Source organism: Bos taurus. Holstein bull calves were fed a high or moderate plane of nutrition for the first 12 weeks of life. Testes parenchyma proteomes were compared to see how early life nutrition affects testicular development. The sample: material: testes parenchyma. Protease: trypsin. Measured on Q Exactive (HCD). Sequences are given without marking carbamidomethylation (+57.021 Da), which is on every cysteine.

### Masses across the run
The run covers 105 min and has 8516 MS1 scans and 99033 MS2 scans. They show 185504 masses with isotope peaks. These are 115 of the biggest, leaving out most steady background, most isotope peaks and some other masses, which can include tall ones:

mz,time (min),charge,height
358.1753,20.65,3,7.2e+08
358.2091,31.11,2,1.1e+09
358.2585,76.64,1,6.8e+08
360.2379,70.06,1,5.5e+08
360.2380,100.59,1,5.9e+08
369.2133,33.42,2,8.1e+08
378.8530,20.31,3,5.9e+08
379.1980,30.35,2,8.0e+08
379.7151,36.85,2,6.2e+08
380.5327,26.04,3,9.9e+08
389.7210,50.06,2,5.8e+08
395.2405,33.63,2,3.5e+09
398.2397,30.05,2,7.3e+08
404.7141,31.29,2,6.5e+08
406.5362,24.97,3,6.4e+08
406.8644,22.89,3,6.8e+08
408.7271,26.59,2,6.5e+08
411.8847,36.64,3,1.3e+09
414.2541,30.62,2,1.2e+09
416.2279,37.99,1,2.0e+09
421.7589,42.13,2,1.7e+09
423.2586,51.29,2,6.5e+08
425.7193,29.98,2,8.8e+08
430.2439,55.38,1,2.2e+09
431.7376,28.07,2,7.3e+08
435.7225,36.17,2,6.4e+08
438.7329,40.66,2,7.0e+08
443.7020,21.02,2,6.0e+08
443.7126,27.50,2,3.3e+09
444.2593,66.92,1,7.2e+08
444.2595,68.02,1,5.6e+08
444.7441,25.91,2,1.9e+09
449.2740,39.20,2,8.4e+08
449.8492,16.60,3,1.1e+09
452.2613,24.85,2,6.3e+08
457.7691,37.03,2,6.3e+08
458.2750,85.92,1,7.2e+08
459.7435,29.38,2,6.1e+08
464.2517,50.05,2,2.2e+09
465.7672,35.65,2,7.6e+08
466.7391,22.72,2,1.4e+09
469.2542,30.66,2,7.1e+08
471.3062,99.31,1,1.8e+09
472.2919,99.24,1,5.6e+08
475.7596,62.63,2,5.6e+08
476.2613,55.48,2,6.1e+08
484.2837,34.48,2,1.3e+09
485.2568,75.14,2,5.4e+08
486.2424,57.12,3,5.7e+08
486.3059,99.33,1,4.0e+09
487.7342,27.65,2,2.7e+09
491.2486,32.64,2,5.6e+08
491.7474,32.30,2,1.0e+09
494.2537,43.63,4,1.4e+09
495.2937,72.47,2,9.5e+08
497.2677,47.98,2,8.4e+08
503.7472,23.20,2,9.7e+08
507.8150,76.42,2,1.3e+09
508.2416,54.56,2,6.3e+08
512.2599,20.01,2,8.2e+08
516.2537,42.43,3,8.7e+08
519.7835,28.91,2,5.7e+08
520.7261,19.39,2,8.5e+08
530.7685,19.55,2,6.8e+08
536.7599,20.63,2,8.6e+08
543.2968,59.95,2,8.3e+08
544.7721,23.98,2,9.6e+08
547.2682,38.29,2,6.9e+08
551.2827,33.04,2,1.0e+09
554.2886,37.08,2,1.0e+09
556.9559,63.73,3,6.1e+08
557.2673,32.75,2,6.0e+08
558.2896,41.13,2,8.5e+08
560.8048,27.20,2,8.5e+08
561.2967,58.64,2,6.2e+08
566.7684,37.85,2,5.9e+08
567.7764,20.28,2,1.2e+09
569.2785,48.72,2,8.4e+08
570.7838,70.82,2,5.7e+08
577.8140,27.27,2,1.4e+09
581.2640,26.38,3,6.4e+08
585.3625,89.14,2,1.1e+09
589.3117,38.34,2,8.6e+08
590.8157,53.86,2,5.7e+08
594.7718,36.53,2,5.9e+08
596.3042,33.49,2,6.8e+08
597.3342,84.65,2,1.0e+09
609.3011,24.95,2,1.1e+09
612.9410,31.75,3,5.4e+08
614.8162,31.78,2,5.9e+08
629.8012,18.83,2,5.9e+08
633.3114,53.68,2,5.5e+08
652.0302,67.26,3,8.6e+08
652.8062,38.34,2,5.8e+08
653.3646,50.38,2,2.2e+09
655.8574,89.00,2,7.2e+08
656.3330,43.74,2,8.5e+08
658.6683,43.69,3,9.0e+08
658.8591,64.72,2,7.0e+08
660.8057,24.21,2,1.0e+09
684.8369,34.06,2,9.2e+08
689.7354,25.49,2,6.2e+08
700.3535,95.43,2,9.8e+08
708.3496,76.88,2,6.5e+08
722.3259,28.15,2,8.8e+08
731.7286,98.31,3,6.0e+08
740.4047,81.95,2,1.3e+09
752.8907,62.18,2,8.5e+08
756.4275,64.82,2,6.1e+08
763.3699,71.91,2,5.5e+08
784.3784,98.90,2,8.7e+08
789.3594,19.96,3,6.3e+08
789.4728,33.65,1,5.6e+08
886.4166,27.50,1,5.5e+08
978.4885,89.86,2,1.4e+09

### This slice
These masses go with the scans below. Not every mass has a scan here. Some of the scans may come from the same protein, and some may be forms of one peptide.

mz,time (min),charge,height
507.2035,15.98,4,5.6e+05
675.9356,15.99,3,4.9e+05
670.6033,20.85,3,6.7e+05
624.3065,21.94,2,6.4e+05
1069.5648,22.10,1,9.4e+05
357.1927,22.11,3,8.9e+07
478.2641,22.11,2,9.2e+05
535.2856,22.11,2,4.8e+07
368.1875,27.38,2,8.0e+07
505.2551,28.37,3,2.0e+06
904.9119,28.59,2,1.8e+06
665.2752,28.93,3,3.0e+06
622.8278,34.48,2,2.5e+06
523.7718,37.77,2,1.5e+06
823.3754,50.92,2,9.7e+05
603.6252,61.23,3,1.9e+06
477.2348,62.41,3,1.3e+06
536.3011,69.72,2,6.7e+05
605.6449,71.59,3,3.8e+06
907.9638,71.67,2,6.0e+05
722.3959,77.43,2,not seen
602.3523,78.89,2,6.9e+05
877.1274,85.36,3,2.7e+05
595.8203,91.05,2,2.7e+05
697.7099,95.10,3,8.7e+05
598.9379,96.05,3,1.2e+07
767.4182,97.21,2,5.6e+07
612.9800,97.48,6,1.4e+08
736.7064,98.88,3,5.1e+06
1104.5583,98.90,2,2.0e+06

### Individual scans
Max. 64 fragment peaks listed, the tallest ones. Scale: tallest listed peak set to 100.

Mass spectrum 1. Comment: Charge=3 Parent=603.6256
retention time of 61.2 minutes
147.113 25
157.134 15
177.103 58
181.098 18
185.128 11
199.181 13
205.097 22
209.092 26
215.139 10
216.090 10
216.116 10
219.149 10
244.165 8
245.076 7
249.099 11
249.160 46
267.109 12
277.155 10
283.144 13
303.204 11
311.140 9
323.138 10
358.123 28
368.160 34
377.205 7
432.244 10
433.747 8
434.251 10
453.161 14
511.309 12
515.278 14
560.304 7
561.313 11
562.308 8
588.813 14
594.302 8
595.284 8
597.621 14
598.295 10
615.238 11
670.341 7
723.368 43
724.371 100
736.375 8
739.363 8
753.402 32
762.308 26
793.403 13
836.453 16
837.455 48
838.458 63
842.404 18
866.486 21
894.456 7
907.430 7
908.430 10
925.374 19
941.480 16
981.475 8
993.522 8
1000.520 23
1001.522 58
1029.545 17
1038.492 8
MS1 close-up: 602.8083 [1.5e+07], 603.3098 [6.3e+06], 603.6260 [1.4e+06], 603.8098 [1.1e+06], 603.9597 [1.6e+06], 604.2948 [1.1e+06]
Candidate: QPEDYFYLNQHNLK [0.90]
Fragment assignments:
- 147.113: y1 +K
- 753.402: y6
- 377.205: y6^2
- 866.486: y7 +L
- 433.747: y7^2
- 1029.545: y8 +Y
- 515.278: y8^2
- 588.813: y9^2 +F
- 670.341: y10^2 +Y
- 736.375: y6-NH3
- 209.092: b2-NH3
- 453.161: b4-NH3
- 615.238: b5-H2O
- 762.308: b6-H2O
- 925.374: b7-H2O
- 597.621: precursor-H2O^3
Further peaks fit a co-eluting peptide: GFYIYQEGVK (2+), giving b2 205.097, y3 303.204, b3 368.160, y4 432.244, y5 560.304, y6 723.368, y7 836.453

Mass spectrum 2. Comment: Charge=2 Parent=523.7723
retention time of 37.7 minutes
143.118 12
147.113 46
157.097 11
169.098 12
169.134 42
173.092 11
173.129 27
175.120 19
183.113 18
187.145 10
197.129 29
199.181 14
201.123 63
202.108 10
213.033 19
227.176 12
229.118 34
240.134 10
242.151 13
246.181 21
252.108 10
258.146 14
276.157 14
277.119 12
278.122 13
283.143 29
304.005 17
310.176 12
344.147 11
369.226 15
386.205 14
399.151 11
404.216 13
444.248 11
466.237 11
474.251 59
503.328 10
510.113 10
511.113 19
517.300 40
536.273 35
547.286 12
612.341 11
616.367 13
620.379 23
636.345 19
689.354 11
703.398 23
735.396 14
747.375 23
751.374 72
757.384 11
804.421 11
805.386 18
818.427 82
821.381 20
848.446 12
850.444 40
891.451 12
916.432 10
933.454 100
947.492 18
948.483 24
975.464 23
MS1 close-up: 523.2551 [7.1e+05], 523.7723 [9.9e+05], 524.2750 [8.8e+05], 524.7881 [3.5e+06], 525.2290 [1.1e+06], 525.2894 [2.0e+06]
Candidate: IDDSVLQEK [0.99]
Fragment assignments:
- 147.113: y1 +K
- 276.157: y2 +E
- 404.216: y3 +Q
- 517.300: y4 +L
- 616.367: y5 +V
- 703.398: y6 +S
- 818.427: y7 +D
- 933.454: y8 +D
- 229.118: b2 +ID
- 344.147: b3 +D
- 258.146: y2-H2O
- 386.205: y3-H2O
- 916.432: y8-NH3
- 201.123: a2
Further peaks fit a co-eluting peptide: VPVDVAYQR (2+), giving y1 175.120, b2 197.129, y5 636.345, y6 751.374, y7 850.444, y8 947.492

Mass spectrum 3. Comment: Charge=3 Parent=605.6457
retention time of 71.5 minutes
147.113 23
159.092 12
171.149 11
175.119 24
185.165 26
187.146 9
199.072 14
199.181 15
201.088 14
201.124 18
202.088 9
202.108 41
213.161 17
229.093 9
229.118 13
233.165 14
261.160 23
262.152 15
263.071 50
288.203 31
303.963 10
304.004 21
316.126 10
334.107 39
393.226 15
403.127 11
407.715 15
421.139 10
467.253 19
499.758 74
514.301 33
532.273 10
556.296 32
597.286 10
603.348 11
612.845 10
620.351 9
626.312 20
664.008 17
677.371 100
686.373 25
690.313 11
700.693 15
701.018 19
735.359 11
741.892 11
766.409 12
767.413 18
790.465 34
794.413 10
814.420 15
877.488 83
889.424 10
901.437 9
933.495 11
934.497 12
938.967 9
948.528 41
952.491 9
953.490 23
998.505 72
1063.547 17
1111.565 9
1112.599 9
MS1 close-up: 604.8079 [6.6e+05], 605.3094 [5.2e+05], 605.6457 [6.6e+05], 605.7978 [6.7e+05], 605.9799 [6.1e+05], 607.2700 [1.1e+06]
Candidate: GGNSQFLLPSHYPEIR [0.99]
Fragment assignments:
- 175.119: y1 +R
- 288.203: y2 +I
- 514.301: y4 +PE
- 677.371: y5 +Y
- 814.420: y6 +H
- 407.715: y6^2
- 901.437: y7 +S
- 998.505: y8 +P
- 499.758: y8^2
- 556.296: y9^2 +L
- 612.845: y10^2 +L
- 686.373: y11^2 +F
- 229.093: b3 +GGN
- 316.126: b4 +S
- 741.892: y12-NH3^2
Further peaks fit a co-eluting peptide: M[Oxidation]DASLGNLFAR (2+), giving b2 263.071, b3 334.107, y3 393.226, b4 421.139, y5 620.351, y8 877.488, y9 948.528, y10 1063.547

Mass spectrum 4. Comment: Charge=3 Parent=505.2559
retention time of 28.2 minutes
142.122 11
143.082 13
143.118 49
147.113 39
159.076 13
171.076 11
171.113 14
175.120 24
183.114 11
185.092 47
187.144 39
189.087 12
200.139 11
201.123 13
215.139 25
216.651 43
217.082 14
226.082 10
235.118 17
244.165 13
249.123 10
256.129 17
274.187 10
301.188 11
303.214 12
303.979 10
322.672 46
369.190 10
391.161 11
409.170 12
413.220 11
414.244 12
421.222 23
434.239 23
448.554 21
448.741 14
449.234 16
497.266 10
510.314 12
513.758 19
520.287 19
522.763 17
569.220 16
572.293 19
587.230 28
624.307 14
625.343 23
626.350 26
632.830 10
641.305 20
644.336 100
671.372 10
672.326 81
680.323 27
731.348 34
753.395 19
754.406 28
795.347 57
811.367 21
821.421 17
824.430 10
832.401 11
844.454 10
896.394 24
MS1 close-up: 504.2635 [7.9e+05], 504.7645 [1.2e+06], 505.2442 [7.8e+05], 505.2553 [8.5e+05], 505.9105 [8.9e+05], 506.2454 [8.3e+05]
Candidate: AVPGSEESLPEDRK [0.90]
Fragment assignments:
- 147.113: y1 +K
- 303.214: y2 +R
- 644.336: y5 +PED
- 322.672: y5^2
- 844.454: y7 +SL
- 672.326: y12^2
- 448.554: y12^3
- 171.113: b2 +AV
- 143.118: a2
- 587.230: int. PGSEES

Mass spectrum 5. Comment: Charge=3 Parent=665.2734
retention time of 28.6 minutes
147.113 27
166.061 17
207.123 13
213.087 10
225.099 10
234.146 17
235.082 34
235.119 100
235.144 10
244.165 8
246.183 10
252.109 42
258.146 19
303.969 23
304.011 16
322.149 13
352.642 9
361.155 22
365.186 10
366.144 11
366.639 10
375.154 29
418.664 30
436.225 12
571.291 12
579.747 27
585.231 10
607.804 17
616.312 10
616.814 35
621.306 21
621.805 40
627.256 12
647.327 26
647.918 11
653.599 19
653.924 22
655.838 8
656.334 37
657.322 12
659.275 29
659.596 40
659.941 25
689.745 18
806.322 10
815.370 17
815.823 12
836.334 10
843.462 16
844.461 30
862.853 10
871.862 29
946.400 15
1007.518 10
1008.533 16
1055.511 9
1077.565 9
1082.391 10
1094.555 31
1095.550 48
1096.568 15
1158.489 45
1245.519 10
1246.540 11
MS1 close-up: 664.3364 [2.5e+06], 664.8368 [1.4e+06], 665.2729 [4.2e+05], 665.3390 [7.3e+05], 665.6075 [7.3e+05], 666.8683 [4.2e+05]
Candidate: NHGESSHSPDMSYEAMSK [0.99]
Fragment assignments:
- 147.113: y1 +K
- 234.146: y2 +S
- 365.186: y3 +M
- 436.225: y4 +A
- 815.370: y7 +SYE
- 946.400: y8 +M
- 1158.489: y10 +PD
- 579.747: y10^2
- 1245.519: y11 +S
- 871.862: y16^2
- 627.256: y17^3 +H
- 252.109: b2 +NH
- 375.154: b7^2
- 836.334: b8 +S
- 418.664: b8^2
- 862.853: y16-H2O^2
- 235.082: b2-NH3
- 366.144: b7-H2O^2
- 366.639: b7-NH3^2
- 806.322: b15-H2O^2
- 659.275: precursor-H2O^3
- 659.596: precursor-NH3^3

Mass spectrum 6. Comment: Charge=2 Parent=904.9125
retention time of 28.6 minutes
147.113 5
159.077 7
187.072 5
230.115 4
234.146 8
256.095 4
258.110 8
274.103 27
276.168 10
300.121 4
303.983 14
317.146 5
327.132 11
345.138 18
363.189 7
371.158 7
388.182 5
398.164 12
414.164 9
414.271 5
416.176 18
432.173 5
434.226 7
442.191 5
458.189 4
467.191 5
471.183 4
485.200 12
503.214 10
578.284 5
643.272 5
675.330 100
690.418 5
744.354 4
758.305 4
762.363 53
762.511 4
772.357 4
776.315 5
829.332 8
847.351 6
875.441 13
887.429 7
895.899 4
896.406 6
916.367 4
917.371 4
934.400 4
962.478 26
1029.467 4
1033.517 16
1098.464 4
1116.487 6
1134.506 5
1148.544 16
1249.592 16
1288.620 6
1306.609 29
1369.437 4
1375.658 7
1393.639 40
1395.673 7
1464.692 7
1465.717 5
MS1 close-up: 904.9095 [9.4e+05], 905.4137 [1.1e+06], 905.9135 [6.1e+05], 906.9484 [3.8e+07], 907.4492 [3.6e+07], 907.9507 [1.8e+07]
Candidate: SADAASGTDASLSPGSAESK [0.99]
Fragment assignments:
- 147.113: y1 +K
- 234.146: y2 +S
- 363.189: y3 +E
- 434.226: y4 +A
- 578.284: y6 +GS
- 675.330: y7 +P
- 762.363: y8 +S
- 875.441: y9 +L
- 962.478: y10 +S
- 1033.517: y11 +A
- 1148.544: y12 +D
- 1249.592: y13 +T
- 1306.609: y14 +G
- 1393.639: y15 +S
- 1464.692: y16 +A
- 159.077: b2 +SA
- 274.103: b3 +D
- 345.138: b4 +A
- 416.176: b5 +A
- 503.214: b6 +S
- 776.315: b9 +GTD
- 847.351: b10 +A
- 1134.506: b13 +SLS
- 744.354: y8-H2O
- 1288.620: y14-H2O
- 1375.658: y15-H2O
- 256.095: b3-H2O
- 327.132: b4-H2O
- 398.164: b5-H2O
- 485.200: b6-H2O
- 643.272: b8-H2O
- 758.305: b9-H2O
- 829.332: b10-H2O
- 916.367: b11-H2O
- 1029.467: b12-H2O
- 1116.487: b13-H2O
- 317.146: a4
- 388.182: a5
- 895.899: precursor-H2O^2
- 896.406: precursor-NH3^2
- 187.072: int. AD
- 230.115: int. AAS
- 258.110: int. ADA
- 442.191: int. PGSAE
- 917.371: b11-H2O 13C

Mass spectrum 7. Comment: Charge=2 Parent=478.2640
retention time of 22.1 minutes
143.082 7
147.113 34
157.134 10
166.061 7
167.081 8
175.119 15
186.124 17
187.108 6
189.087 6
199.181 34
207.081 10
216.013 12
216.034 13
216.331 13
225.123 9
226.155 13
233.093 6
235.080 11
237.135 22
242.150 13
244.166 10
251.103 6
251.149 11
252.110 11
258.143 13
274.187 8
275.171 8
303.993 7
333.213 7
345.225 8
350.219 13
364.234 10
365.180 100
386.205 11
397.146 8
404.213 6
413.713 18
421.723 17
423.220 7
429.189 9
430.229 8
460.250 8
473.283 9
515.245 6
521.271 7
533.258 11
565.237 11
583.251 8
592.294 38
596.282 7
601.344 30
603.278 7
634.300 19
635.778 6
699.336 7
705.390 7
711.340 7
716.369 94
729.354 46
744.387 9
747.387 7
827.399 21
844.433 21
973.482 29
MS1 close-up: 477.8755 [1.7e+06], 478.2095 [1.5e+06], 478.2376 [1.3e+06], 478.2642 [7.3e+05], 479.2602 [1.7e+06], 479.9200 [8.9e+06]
Candidate: IIHGSDSVK [0.99]
Fragment assignments:
- 147.113: y1 +K
- 333.213: y3 +SV
- 592.294: y6 +GSD
- 729.354: y7 +H
- 365.180: y7^2
- 421.723: y8^2 +I
- 364.234: b3 +IIH
- 430.229: y4-H2O
- 711.340: y7-H2O
- 199.181: a2
- 397.146: int. HGSD

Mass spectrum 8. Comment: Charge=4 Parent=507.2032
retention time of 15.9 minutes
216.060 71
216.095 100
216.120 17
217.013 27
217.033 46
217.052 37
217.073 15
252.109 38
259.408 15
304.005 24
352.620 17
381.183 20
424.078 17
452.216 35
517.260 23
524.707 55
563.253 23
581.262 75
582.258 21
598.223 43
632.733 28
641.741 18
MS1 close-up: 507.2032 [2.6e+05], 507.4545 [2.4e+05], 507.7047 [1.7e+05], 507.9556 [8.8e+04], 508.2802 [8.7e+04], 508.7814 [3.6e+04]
Candidate: NHGESSHSPDM[Oxidation]SYEAM[Oxidation]SK [0.90]
Fragment assignments:
- 381.183: y3 +M[Oxidation]SK
- 452.216: y4 +A
- 581.262: y5 +E
- 252.109: b2 +NH
- 524.707: b10^2
- 598.223: b11^2 +M[Oxidation]
- 641.741: b12^2 +S
- 517.260: y5-CH4SO
- 563.253: y5-H2O
- 632.733: b12-H2O^2

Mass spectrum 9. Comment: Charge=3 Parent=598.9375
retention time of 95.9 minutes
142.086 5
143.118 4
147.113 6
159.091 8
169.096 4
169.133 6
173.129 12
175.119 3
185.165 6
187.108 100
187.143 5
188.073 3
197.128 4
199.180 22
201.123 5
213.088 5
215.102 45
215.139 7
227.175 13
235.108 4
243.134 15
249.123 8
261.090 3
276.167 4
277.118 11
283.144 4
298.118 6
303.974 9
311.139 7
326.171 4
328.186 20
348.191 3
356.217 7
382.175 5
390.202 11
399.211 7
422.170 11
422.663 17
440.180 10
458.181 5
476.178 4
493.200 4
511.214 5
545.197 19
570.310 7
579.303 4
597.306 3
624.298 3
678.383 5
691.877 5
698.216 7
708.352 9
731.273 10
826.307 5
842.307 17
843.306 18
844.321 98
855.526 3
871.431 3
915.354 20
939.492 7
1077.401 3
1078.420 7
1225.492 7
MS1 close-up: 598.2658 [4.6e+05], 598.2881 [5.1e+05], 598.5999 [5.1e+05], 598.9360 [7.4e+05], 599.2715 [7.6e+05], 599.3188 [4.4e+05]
Candidate: no reliable match

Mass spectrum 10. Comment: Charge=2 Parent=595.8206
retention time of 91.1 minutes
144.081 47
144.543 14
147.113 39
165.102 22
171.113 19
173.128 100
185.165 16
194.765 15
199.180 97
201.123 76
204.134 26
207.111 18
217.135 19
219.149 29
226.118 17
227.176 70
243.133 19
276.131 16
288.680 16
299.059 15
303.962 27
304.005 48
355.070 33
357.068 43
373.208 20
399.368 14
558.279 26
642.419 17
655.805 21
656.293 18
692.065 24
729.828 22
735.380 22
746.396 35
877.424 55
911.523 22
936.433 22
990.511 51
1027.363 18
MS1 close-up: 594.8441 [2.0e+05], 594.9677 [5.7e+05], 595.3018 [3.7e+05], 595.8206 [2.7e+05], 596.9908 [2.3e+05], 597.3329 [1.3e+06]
Candidate: SLLMEDLLEK [0.75]
Fragment assignments:
- 147.113: y1 +K
- 746.396: y6
- 877.424: y7 +M
- 990.511: y8 +L
- 201.123: b2 +SL
- 173.128: a2

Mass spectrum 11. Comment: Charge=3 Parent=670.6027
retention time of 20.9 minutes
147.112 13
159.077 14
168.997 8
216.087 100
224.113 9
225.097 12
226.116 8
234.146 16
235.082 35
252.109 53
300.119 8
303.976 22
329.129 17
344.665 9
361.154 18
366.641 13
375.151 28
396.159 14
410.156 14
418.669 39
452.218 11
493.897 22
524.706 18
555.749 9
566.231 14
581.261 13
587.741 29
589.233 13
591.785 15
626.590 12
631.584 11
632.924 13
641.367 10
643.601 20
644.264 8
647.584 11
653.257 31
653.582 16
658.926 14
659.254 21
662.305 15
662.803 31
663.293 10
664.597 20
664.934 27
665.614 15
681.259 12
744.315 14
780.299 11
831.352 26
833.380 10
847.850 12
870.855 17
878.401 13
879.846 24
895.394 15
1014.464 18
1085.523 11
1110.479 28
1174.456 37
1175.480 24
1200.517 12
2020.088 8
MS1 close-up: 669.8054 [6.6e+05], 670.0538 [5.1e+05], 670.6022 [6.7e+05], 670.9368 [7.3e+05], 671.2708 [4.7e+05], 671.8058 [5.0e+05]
Relative to scan 8, the neutral mass is about 16.00 Da lighter. Recurring here: that scan's b2, b10^2, y4 and y5.
Candidate: NHGESSHSPDMSYEAM[Oxidation]SK [0.99]
Fragment assignments:
- 147.112: y1 +K
- 234.146: y2 +S
- 452.218: y4 +AM[Oxidation]
- 581.261: y5 +E
- 744.315: y6 +Y
- 831.352: y7 +S
- 1174.456: y10 +PDM
- 587.741: y10^2
- 879.846: y16^2
- 252.109: b2 +NH
- 375.151: b7^2
- 418.669: b8^2 +S
- 524.706: b10^2 +PD
- 1110.479: y10-CH4SO
- 847.850: y16-CH4SO^2
- 870.855: y16-H2O^2
- 235.082: b2-NH3
- 366.641: b7-NH3^2
- 410.156: b8-NH3^2
- 224.113: a2
- 664.597: precursor-H2O^3
- 664.934: precursor-NH3^3
- 300.119: int. SPD

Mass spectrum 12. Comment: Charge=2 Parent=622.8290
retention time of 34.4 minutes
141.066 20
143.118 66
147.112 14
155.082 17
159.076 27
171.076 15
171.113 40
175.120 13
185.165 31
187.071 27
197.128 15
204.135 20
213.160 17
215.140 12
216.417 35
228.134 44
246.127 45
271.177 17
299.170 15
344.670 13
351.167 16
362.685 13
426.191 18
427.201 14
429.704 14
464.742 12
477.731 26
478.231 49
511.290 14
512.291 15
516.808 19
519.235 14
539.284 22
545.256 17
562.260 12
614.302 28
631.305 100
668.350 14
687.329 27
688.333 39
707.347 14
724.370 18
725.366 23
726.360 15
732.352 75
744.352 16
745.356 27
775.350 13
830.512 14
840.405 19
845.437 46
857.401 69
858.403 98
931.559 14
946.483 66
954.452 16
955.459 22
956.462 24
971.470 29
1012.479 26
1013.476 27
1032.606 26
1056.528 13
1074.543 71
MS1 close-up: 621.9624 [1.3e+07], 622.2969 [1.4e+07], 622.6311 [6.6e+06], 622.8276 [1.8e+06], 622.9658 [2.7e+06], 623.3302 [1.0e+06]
Candidate: AVGATLTPTEER [0.99]
Fragment assignments:
- 175.120: y1 +R
- 631.305: y5
- 732.352: y6 +T
- 845.437: y7 +L
- 946.483: y8 +T
- 1074.543: y10 +GA
- 171.113: b2 +AV
- 228.134: b3 +G
- 299.170: b4 +A
- 464.742: y8-H2O^2
- 1056.528: y10-H2O
- 143.118: a2
- 271.177: a4

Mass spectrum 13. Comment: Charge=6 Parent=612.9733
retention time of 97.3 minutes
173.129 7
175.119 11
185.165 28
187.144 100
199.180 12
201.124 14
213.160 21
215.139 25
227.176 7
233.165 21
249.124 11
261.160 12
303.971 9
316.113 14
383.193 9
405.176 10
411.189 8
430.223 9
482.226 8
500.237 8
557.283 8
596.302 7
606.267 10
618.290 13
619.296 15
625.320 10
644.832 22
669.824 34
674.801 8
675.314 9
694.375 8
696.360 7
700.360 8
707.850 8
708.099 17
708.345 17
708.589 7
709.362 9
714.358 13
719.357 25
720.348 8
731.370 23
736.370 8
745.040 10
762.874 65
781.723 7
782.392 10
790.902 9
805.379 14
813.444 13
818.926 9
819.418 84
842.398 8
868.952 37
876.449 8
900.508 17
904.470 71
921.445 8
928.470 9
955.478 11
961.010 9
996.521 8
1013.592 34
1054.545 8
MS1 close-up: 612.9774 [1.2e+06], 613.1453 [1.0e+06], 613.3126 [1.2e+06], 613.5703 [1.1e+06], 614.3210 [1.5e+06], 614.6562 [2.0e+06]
Candidate: FEQVNLLDSN[Deamidated]AVHHIIYDFQPHVIVHCAAER [0.80]; FEQVNLLDSNAVHHIIYDFQPHVIVHCAAER selected as M+1 [0.05]
The 1 Da shift has two readings: isotope or deamidation.
Fragment assignments, taking the likeliest candidate:
- 175.119: y1 +R
- 606.267: y5
- 842.398: y7 +VH
- 955.478: y8 +I
- 1054.545: y9 +V
- 596.302: y10^2 +H
- 644.832: y11^2 +P
- 430.223: y11^3
- 782.392: y13^2 +FQ
- 921.445: y15^2 +YD
- 405.176: b3 +FEQ
- 618.290: b5 +VN
- 731.370: b6 +L
- 249.124: a2

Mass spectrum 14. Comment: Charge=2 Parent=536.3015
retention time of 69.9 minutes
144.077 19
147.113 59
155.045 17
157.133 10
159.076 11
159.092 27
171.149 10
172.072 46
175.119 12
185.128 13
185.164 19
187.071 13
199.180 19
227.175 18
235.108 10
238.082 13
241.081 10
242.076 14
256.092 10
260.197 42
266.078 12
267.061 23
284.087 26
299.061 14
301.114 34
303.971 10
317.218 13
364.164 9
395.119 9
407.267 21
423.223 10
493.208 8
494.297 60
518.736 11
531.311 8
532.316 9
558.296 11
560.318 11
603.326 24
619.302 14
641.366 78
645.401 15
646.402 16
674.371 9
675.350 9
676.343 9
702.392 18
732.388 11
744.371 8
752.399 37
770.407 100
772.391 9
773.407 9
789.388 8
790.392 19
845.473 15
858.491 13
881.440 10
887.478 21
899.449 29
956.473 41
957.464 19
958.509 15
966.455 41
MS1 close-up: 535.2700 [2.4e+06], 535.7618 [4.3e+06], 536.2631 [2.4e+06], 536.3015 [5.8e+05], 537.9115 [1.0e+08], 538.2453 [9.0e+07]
Candidate: LANAVELWR [0.90]
Fragment assignments:
- 175.119: y1 +R
- 603.326: y4 +ELW
- 702.392: y5 +V
- 887.478: y7 +NA
- 958.509: y8 +A
- 185.128: b2 +LA
- 157.133: a2
- 159.092: immonium W
Further peaks fit a co-eluting peptide: NGEEFSFLK (2+), giving y1 147.113, b2 172.072, y2 260.197, b3 301.114, y3 407.267, y4 494.297, y5 641.366, y6 770.407, y7 899.449, y8 956.473

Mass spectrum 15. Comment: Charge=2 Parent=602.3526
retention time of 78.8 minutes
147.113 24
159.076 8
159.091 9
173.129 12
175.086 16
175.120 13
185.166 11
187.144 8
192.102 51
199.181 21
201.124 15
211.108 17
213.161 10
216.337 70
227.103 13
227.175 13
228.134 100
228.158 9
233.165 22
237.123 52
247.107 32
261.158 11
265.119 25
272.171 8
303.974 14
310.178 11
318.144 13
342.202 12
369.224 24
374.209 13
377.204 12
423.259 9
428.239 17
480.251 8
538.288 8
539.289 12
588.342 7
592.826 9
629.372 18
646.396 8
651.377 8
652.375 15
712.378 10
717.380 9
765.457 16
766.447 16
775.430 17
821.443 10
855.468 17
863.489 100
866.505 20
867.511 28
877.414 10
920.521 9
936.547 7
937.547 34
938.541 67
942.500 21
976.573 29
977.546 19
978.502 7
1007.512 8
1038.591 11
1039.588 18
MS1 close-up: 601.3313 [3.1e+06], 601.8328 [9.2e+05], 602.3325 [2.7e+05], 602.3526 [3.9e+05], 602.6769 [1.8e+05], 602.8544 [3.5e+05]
Candidate: VQIPYLITEK [0.98]
Fragment assignments:
- 147.113: y1 +K
- 377.204: y3 +TE
- 863.489: y7
- 976.573: y8 +I
- 228.134: b2 +VQ
- 211.108: b2-NH3
- 1039.588: b9-H2O
- 374.209: int. IPY
- 588.342: int. PYLIT
- 717.380: int. PYLITE

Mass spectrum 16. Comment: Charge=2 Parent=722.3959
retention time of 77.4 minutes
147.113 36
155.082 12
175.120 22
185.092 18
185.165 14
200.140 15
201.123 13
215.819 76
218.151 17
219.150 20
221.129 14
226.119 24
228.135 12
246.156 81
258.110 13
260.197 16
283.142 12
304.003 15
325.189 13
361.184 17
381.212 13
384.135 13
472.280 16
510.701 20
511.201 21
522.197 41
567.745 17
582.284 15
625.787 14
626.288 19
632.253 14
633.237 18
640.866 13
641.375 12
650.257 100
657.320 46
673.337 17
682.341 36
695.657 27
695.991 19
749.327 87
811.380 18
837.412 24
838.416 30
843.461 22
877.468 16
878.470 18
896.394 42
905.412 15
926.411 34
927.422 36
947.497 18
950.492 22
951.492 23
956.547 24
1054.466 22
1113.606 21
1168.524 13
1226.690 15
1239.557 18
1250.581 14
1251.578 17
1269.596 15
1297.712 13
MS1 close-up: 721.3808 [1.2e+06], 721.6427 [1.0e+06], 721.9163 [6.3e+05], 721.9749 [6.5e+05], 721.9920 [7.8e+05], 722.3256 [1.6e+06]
Candidate: YPGAVLSGNLPDLK [0.65]
Fragment assignments:
- 147.113: y1 +K
- 260.197: y2 +L
- 472.280: y4 +PD
- 843.461: y8
- 956.547: y9 +L
- 640.866: y13^2

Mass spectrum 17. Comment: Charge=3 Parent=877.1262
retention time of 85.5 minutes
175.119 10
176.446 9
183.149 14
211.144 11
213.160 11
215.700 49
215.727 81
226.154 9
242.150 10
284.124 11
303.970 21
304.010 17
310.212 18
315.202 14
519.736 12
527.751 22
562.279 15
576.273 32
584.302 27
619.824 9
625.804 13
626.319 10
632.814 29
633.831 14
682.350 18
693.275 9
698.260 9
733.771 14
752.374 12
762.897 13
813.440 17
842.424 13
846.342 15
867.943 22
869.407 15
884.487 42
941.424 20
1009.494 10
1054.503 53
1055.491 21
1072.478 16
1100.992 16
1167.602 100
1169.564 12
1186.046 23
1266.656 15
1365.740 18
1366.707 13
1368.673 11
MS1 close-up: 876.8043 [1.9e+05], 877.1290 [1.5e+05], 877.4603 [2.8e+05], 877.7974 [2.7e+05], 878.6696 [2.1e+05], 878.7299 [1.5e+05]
Candidate: LPGDHSYVGQPLVVPADPQLEIER [0.90]
Fragment assignments:
- 175.119: y1 +R
- 884.487: y7
- 1167.602: y10 +PAD
- 584.302: y10^2
- 1266.656: y11 +V
- 633.831: y11^2
- 1365.740: y12 +V
- 211.144: b2 +LP
- 869.407: b8
- 1054.503: b10 +GQ
- 527.751: b10^2
- 576.273: b11^2 +P
- 632.814: b12^2 +L
- 682.350: b13^2 +V
- 183.149: a2
- 213.160: int. LV
- 242.150: int. QL
- 284.124: int. PAD
- 310.212: int. PLV

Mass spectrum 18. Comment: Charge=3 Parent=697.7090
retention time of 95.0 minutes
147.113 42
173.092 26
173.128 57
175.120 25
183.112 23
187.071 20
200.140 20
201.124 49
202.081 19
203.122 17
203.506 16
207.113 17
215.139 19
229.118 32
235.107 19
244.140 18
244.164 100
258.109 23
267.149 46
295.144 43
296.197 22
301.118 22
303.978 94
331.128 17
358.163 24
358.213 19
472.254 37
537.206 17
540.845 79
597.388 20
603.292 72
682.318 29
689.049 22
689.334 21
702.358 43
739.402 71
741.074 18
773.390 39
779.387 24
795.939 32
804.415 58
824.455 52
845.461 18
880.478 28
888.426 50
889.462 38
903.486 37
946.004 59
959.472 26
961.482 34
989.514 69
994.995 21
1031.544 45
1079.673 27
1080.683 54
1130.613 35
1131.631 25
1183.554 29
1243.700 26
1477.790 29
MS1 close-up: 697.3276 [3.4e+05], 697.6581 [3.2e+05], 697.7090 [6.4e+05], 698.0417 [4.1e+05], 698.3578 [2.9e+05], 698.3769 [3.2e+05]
Candidate: ISNEGIAYLVQVSEGDLRK [0.99]
Fragment assignments:
- 147.113: y1 +K
- 804.415: y7
- 903.486: y8 +V
- 1031.544: y9 +Q
- 1130.613: y10 +V
- 1243.700: y11 +L
- 1477.790: y13 +AY
- 739.402: y13^2
- 795.939: y14^2 +I
- 824.455: y15^2 +G
- 946.004: y17^2 +NE
- 989.514: y18^2 +S
- 201.124: b2 +IS
- 961.482: b9
- 200.140: y3-NH3^2
- 183.112: b2-H2O
- 173.128: a2

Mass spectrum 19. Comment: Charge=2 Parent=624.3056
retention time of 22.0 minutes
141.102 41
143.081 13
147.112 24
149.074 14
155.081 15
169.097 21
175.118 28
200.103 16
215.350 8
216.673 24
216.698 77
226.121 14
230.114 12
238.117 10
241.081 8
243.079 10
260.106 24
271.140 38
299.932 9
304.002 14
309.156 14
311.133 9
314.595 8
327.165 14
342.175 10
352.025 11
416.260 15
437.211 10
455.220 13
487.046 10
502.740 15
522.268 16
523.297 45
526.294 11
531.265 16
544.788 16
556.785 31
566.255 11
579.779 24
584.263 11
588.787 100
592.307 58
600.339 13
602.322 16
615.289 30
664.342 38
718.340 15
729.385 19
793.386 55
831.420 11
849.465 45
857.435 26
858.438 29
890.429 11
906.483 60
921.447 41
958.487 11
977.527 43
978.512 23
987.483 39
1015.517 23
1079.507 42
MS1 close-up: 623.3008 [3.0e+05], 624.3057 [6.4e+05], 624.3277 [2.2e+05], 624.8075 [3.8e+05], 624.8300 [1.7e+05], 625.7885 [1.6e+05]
Candidate: APGTQEAATM[Oxidation]VR [0.99]
Fragment assignments:
- 175.118: y1 +R
- 522.268: y4 +TM[Oxidation]V
- 664.342: y6 +AA
- 793.386: y7 +E
- 921.447: y8 +Q
- 1079.507: y10 +GT
- 588.787: y11^2 +P
- 169.097: b2 +AP
- 226.121: b3 +G
- 327.165: b4 +T
- 455.220: b5 +Q
- 584.263: b6 +E
- 729.385: y7-CH4SO
- 958.487: y9-CH4SO
- 502.740: y9-H2O^2
- 1015.517: y10-CH4SO
- 531.265: y10-H2O^2
- 556.785: y11-CH4SO^2
- 579.779: y11-H2O^2
- 309.156: b4-H2O
- 437.211: b5-H2O
- 566.255: b6-H2O
- 141.102: a2
- 592.307: precursor-CH4SO^2
- 615.289: precursor-H2O^2
Further peaks fit a co-eluting peptide: MQEQQADLQR (2+), giving b2 260.106, y3 416.260, y5 602.322, y7 858.438, y8 987.483

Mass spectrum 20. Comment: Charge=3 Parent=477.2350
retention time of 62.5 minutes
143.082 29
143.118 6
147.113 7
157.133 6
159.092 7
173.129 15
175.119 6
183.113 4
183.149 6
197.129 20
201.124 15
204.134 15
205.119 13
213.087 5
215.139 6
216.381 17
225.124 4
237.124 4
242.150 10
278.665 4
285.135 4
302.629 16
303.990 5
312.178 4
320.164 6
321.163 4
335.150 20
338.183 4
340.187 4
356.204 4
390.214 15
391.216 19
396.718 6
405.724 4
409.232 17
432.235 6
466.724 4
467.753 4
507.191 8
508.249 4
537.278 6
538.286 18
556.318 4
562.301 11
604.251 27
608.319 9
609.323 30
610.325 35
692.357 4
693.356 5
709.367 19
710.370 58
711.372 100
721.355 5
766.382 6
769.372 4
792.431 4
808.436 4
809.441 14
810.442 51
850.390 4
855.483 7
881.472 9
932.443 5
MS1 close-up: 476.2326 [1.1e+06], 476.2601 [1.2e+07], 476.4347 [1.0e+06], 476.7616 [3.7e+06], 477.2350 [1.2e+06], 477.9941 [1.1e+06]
Candidate: ELSIHFVPGDCR [0.90]
Fragment assignments:
- 175.119: y1 +R
- 335.150: y2 +C
- 604.251: y5 +PGD
- 302.629: y5^2
- 850.390: y7 +FV
- 225.124: b2-H2O
- 562.301: b5-H2O
- 709.367: b6-H2O
- 808.436: b7-H2O
- 215.139: a2

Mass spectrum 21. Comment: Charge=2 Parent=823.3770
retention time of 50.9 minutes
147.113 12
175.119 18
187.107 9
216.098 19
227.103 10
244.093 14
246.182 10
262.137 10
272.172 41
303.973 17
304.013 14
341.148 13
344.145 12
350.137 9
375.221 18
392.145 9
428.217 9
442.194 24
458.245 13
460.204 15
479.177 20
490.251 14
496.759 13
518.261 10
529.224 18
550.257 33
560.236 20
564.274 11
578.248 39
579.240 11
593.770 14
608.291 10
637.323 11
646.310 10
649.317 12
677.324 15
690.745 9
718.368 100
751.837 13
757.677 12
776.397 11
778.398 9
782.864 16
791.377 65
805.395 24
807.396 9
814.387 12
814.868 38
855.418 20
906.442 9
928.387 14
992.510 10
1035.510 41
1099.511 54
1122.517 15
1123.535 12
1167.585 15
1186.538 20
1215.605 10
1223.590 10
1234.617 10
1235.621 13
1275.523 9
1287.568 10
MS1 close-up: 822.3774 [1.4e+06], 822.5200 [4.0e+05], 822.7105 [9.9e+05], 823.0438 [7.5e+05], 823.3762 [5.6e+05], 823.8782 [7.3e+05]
Candidate: [Acetyl]-TTNTSPM[Oxidation]HPYWPR [0.99]
Fragment assignments:
- 175.119: y1 +R
- 272.172: y2 +P
- 458.245: y3 +W
- 718.368: y5 +PY
- 855.418: y6 +H
- 428.217: y6^2
- 1099.511: y8 +PM[Oxidation]
- 550.257: y8^2
- 1186.538: y9 +S
- 593.770: y9^2
- 751.837: y12^2 +TNT
- 460.204: b4
- 928.387: b8
- 1035.510: y8-CH4SO
- 518.261: y8-CH4SO^2
- 1223.590: y10-CH4SO
- 227.103: b2-H2O
- 341.148: b3-H2O
- 442.194: b4-H2O
- 529.224: b5-H2O
- 791.377: precursor-CH4SO^2
- 814.868: precursor-NH3^2
- 216.098: int. TN

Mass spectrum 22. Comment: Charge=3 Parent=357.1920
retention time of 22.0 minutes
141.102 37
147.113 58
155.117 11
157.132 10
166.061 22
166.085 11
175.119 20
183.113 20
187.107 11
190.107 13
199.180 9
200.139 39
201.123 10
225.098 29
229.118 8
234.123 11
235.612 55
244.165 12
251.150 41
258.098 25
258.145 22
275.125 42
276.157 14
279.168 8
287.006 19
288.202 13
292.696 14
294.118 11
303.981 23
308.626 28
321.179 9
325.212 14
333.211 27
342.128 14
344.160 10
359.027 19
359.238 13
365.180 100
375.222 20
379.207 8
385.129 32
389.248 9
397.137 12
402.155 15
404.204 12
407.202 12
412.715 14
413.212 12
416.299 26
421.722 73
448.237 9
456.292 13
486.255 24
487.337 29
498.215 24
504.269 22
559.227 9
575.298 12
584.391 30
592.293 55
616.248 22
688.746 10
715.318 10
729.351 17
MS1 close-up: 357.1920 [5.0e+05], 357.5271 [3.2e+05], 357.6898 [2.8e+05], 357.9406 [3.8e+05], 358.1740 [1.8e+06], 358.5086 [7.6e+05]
Relative to scan 7, the neutral mass is about 114.04 Da heavier. The two peak together, so the shorter may have broken off the longer in the ion source. Shared peaks include scan 7's y1, y3, y6, y7, y7^2 and y8^2.
Candidate: NIIHGSDSVK [0.99]
Fragment assignments:
- 147.113: y1 +K
- 333.211: y3 +SV
- 448.237: y4 +D
- 592.293: y6 +GS
- 729.351: y7 +H
- 365.180: y7^2
- 421.722: y8^2 +I
- 412.715: y8-H2O^2
- 413.212: y8-NH3^2
- 200.139: a2
Further peaks fit a co-eluting peptide: SHCIAEVEK (3+), giving b2 225.098, y2 276.157, y3 375.222, b3 385.129, b4 498.215, y4 504.269

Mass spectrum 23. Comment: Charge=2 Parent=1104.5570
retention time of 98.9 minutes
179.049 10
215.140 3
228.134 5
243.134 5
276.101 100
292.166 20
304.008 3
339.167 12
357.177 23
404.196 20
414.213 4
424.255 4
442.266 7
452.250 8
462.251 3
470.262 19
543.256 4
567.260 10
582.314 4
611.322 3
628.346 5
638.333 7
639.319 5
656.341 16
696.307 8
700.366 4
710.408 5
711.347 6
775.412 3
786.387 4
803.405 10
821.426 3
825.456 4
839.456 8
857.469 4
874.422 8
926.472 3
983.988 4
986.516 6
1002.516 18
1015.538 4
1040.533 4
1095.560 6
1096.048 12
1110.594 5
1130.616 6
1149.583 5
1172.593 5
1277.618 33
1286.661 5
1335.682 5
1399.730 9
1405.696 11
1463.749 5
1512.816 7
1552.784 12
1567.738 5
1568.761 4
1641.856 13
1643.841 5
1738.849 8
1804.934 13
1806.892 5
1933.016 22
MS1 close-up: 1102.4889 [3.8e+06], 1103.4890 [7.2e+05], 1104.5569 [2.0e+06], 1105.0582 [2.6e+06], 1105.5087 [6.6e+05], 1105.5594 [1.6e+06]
Candidate: EINLWFKPEELIEYKPC [0.99]
Fragment assignments:
- 179.049: y1 +C
- 276.101: y2 +P
- 404.196: y3 +K
- 567.260: y4 +Y
- 696.307: y5 +E
- 1277.618: y10
- 639.319: y10^2
- 1405.696: y11 +K
- 1552.784: y12 +F
- 1738.849: y13 +W
- 926.472: y14^2 +L
- 243.134: b2 +EI
- 357.177: b3 +N
- 470.262: b4 +L
- 656.341: b5 +W
- 803.405: b6 +F
- 1286.661: b10
- 1399.730: b11 +L
- 700.366: b11^2
- 1512.816: b12 +I
- 1641.856: b13 +E
- 821.426: b13^2
- 1804.934: b14 +Y
- 1933.016: b15 +K
- 1015.538: b16^2 +P
- 339.167: b3-H2O
- 452.250: b4-H2O
- 638.333: b5-H2O
- 786.387: b6-NH3
- 215.140: a2
- 442.266: a4
- 628.346: a5
- 775.412: a6
- 1095.560: precursor-H2O^2
- 1096.048: precursor-NH3^2
- 228.134: int. IN
- 292.166: int. YK
- 414.213: int. NLW
- 462.251: int. WFK
- 582.314: int. PEELI

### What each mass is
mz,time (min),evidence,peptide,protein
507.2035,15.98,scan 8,NHGESSHSPDM[Oxidation]SYEAM[Oxidation]SK,ABHD11
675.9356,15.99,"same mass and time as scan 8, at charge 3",NHGESSHSPDM[Oxidation]SYEAM[Oxidation]SK,ABHD11
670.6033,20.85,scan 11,NHGESSHSPDMSYEAM[Oxidation]SK,ABHD11
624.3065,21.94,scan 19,APGTQEAATM[Oxidation]VR,MYO9B
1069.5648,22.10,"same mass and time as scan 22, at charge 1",NIIHGSDSVK,NME2
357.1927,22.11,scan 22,NIIHGSDSVK,NME2
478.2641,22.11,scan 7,IIHGSDSVK,NME2
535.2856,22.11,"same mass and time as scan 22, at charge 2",NIIHGSDSVK,NME2
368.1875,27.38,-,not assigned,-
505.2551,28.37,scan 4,AVPGSEESLPEDRK,MYO9B
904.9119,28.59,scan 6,SADAASGTDASLSPGSAESK,MYO9B
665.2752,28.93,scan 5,NHGESSHSPDMSYEAMSK,ABHD11
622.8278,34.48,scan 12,AVGATLTPTEER,MYO9B
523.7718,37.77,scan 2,IDDSVLQEK,OMD
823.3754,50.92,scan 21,[Acetyl]-TTNTSPM[Oxidation]HPYWPR,EBP
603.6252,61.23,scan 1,QPEDYFYLNQHNLK,MYO9B
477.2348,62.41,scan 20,ELSIHFVPGDCR,MAT2B
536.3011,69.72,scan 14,LANAVELWR,MYO9B
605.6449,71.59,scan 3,GGNSQFLLPSHYPEIR,ABHD11
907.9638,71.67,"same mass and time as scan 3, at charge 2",GGNSQFLLPSHYPEIR,ABHD11
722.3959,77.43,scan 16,YPGAVLSGNLPDLK (uncertain),"VPS13D, if the peptide is right"
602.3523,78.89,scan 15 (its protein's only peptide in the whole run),VQIPYLITEK,REPS2 (rests on one peptide)
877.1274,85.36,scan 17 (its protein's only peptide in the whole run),LPGDHSYVGQPLVVPADPQLEIER,FAM171A1 (rests on one peptide)
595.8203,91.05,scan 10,SLLMEDLLEK (uncertain),"VPS13D, if the peptide is right"
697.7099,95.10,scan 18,ISNEGIAYLVQVSEGDLRK,RFC4
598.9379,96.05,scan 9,not assigned,-
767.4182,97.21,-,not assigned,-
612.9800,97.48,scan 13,FEQVNLLDSN[Deamidated]AVHHIIYDFQPHVIVHCAAER (uncertain),MAT2B
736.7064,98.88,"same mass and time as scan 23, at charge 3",EINLWFKPEELIEYKPC,NME2
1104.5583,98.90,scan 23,EINLWFKPEELIEYKPC,NME2

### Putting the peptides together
- Scans 1, 4, 6, 12, 14 and 19: 6 peptides of Myosin IXB (MYO9B, E1BNV7). These scans cover residues 361-374, 1185-1198, 1308-1316, 1341-1352, 1395-1414 and 2087-2098 of its 2160 residues.
- Scans 3, 5, 8 and 11: 2 peptides of sn-1-specific diacylglycerol lipase ABHD11 (ABHD11, Q3SZ73). These scans cover residues 92-109 and 253-268 of its 303 residues.
- Scans 7, 22 and 23: 3 peptides of Nucleoside diphosphate kinase B (NME2, Q3T0Q4). These scans cover residues 115-124 and 129-145 of its 152 residues.
- Scans 13 and 20: 2 peptides of Methionine adenosyltransferase 2 subunit beta (MAT2B, Q29RI9). These scans cover residues 7-18 and 67-97 of its 334 residues.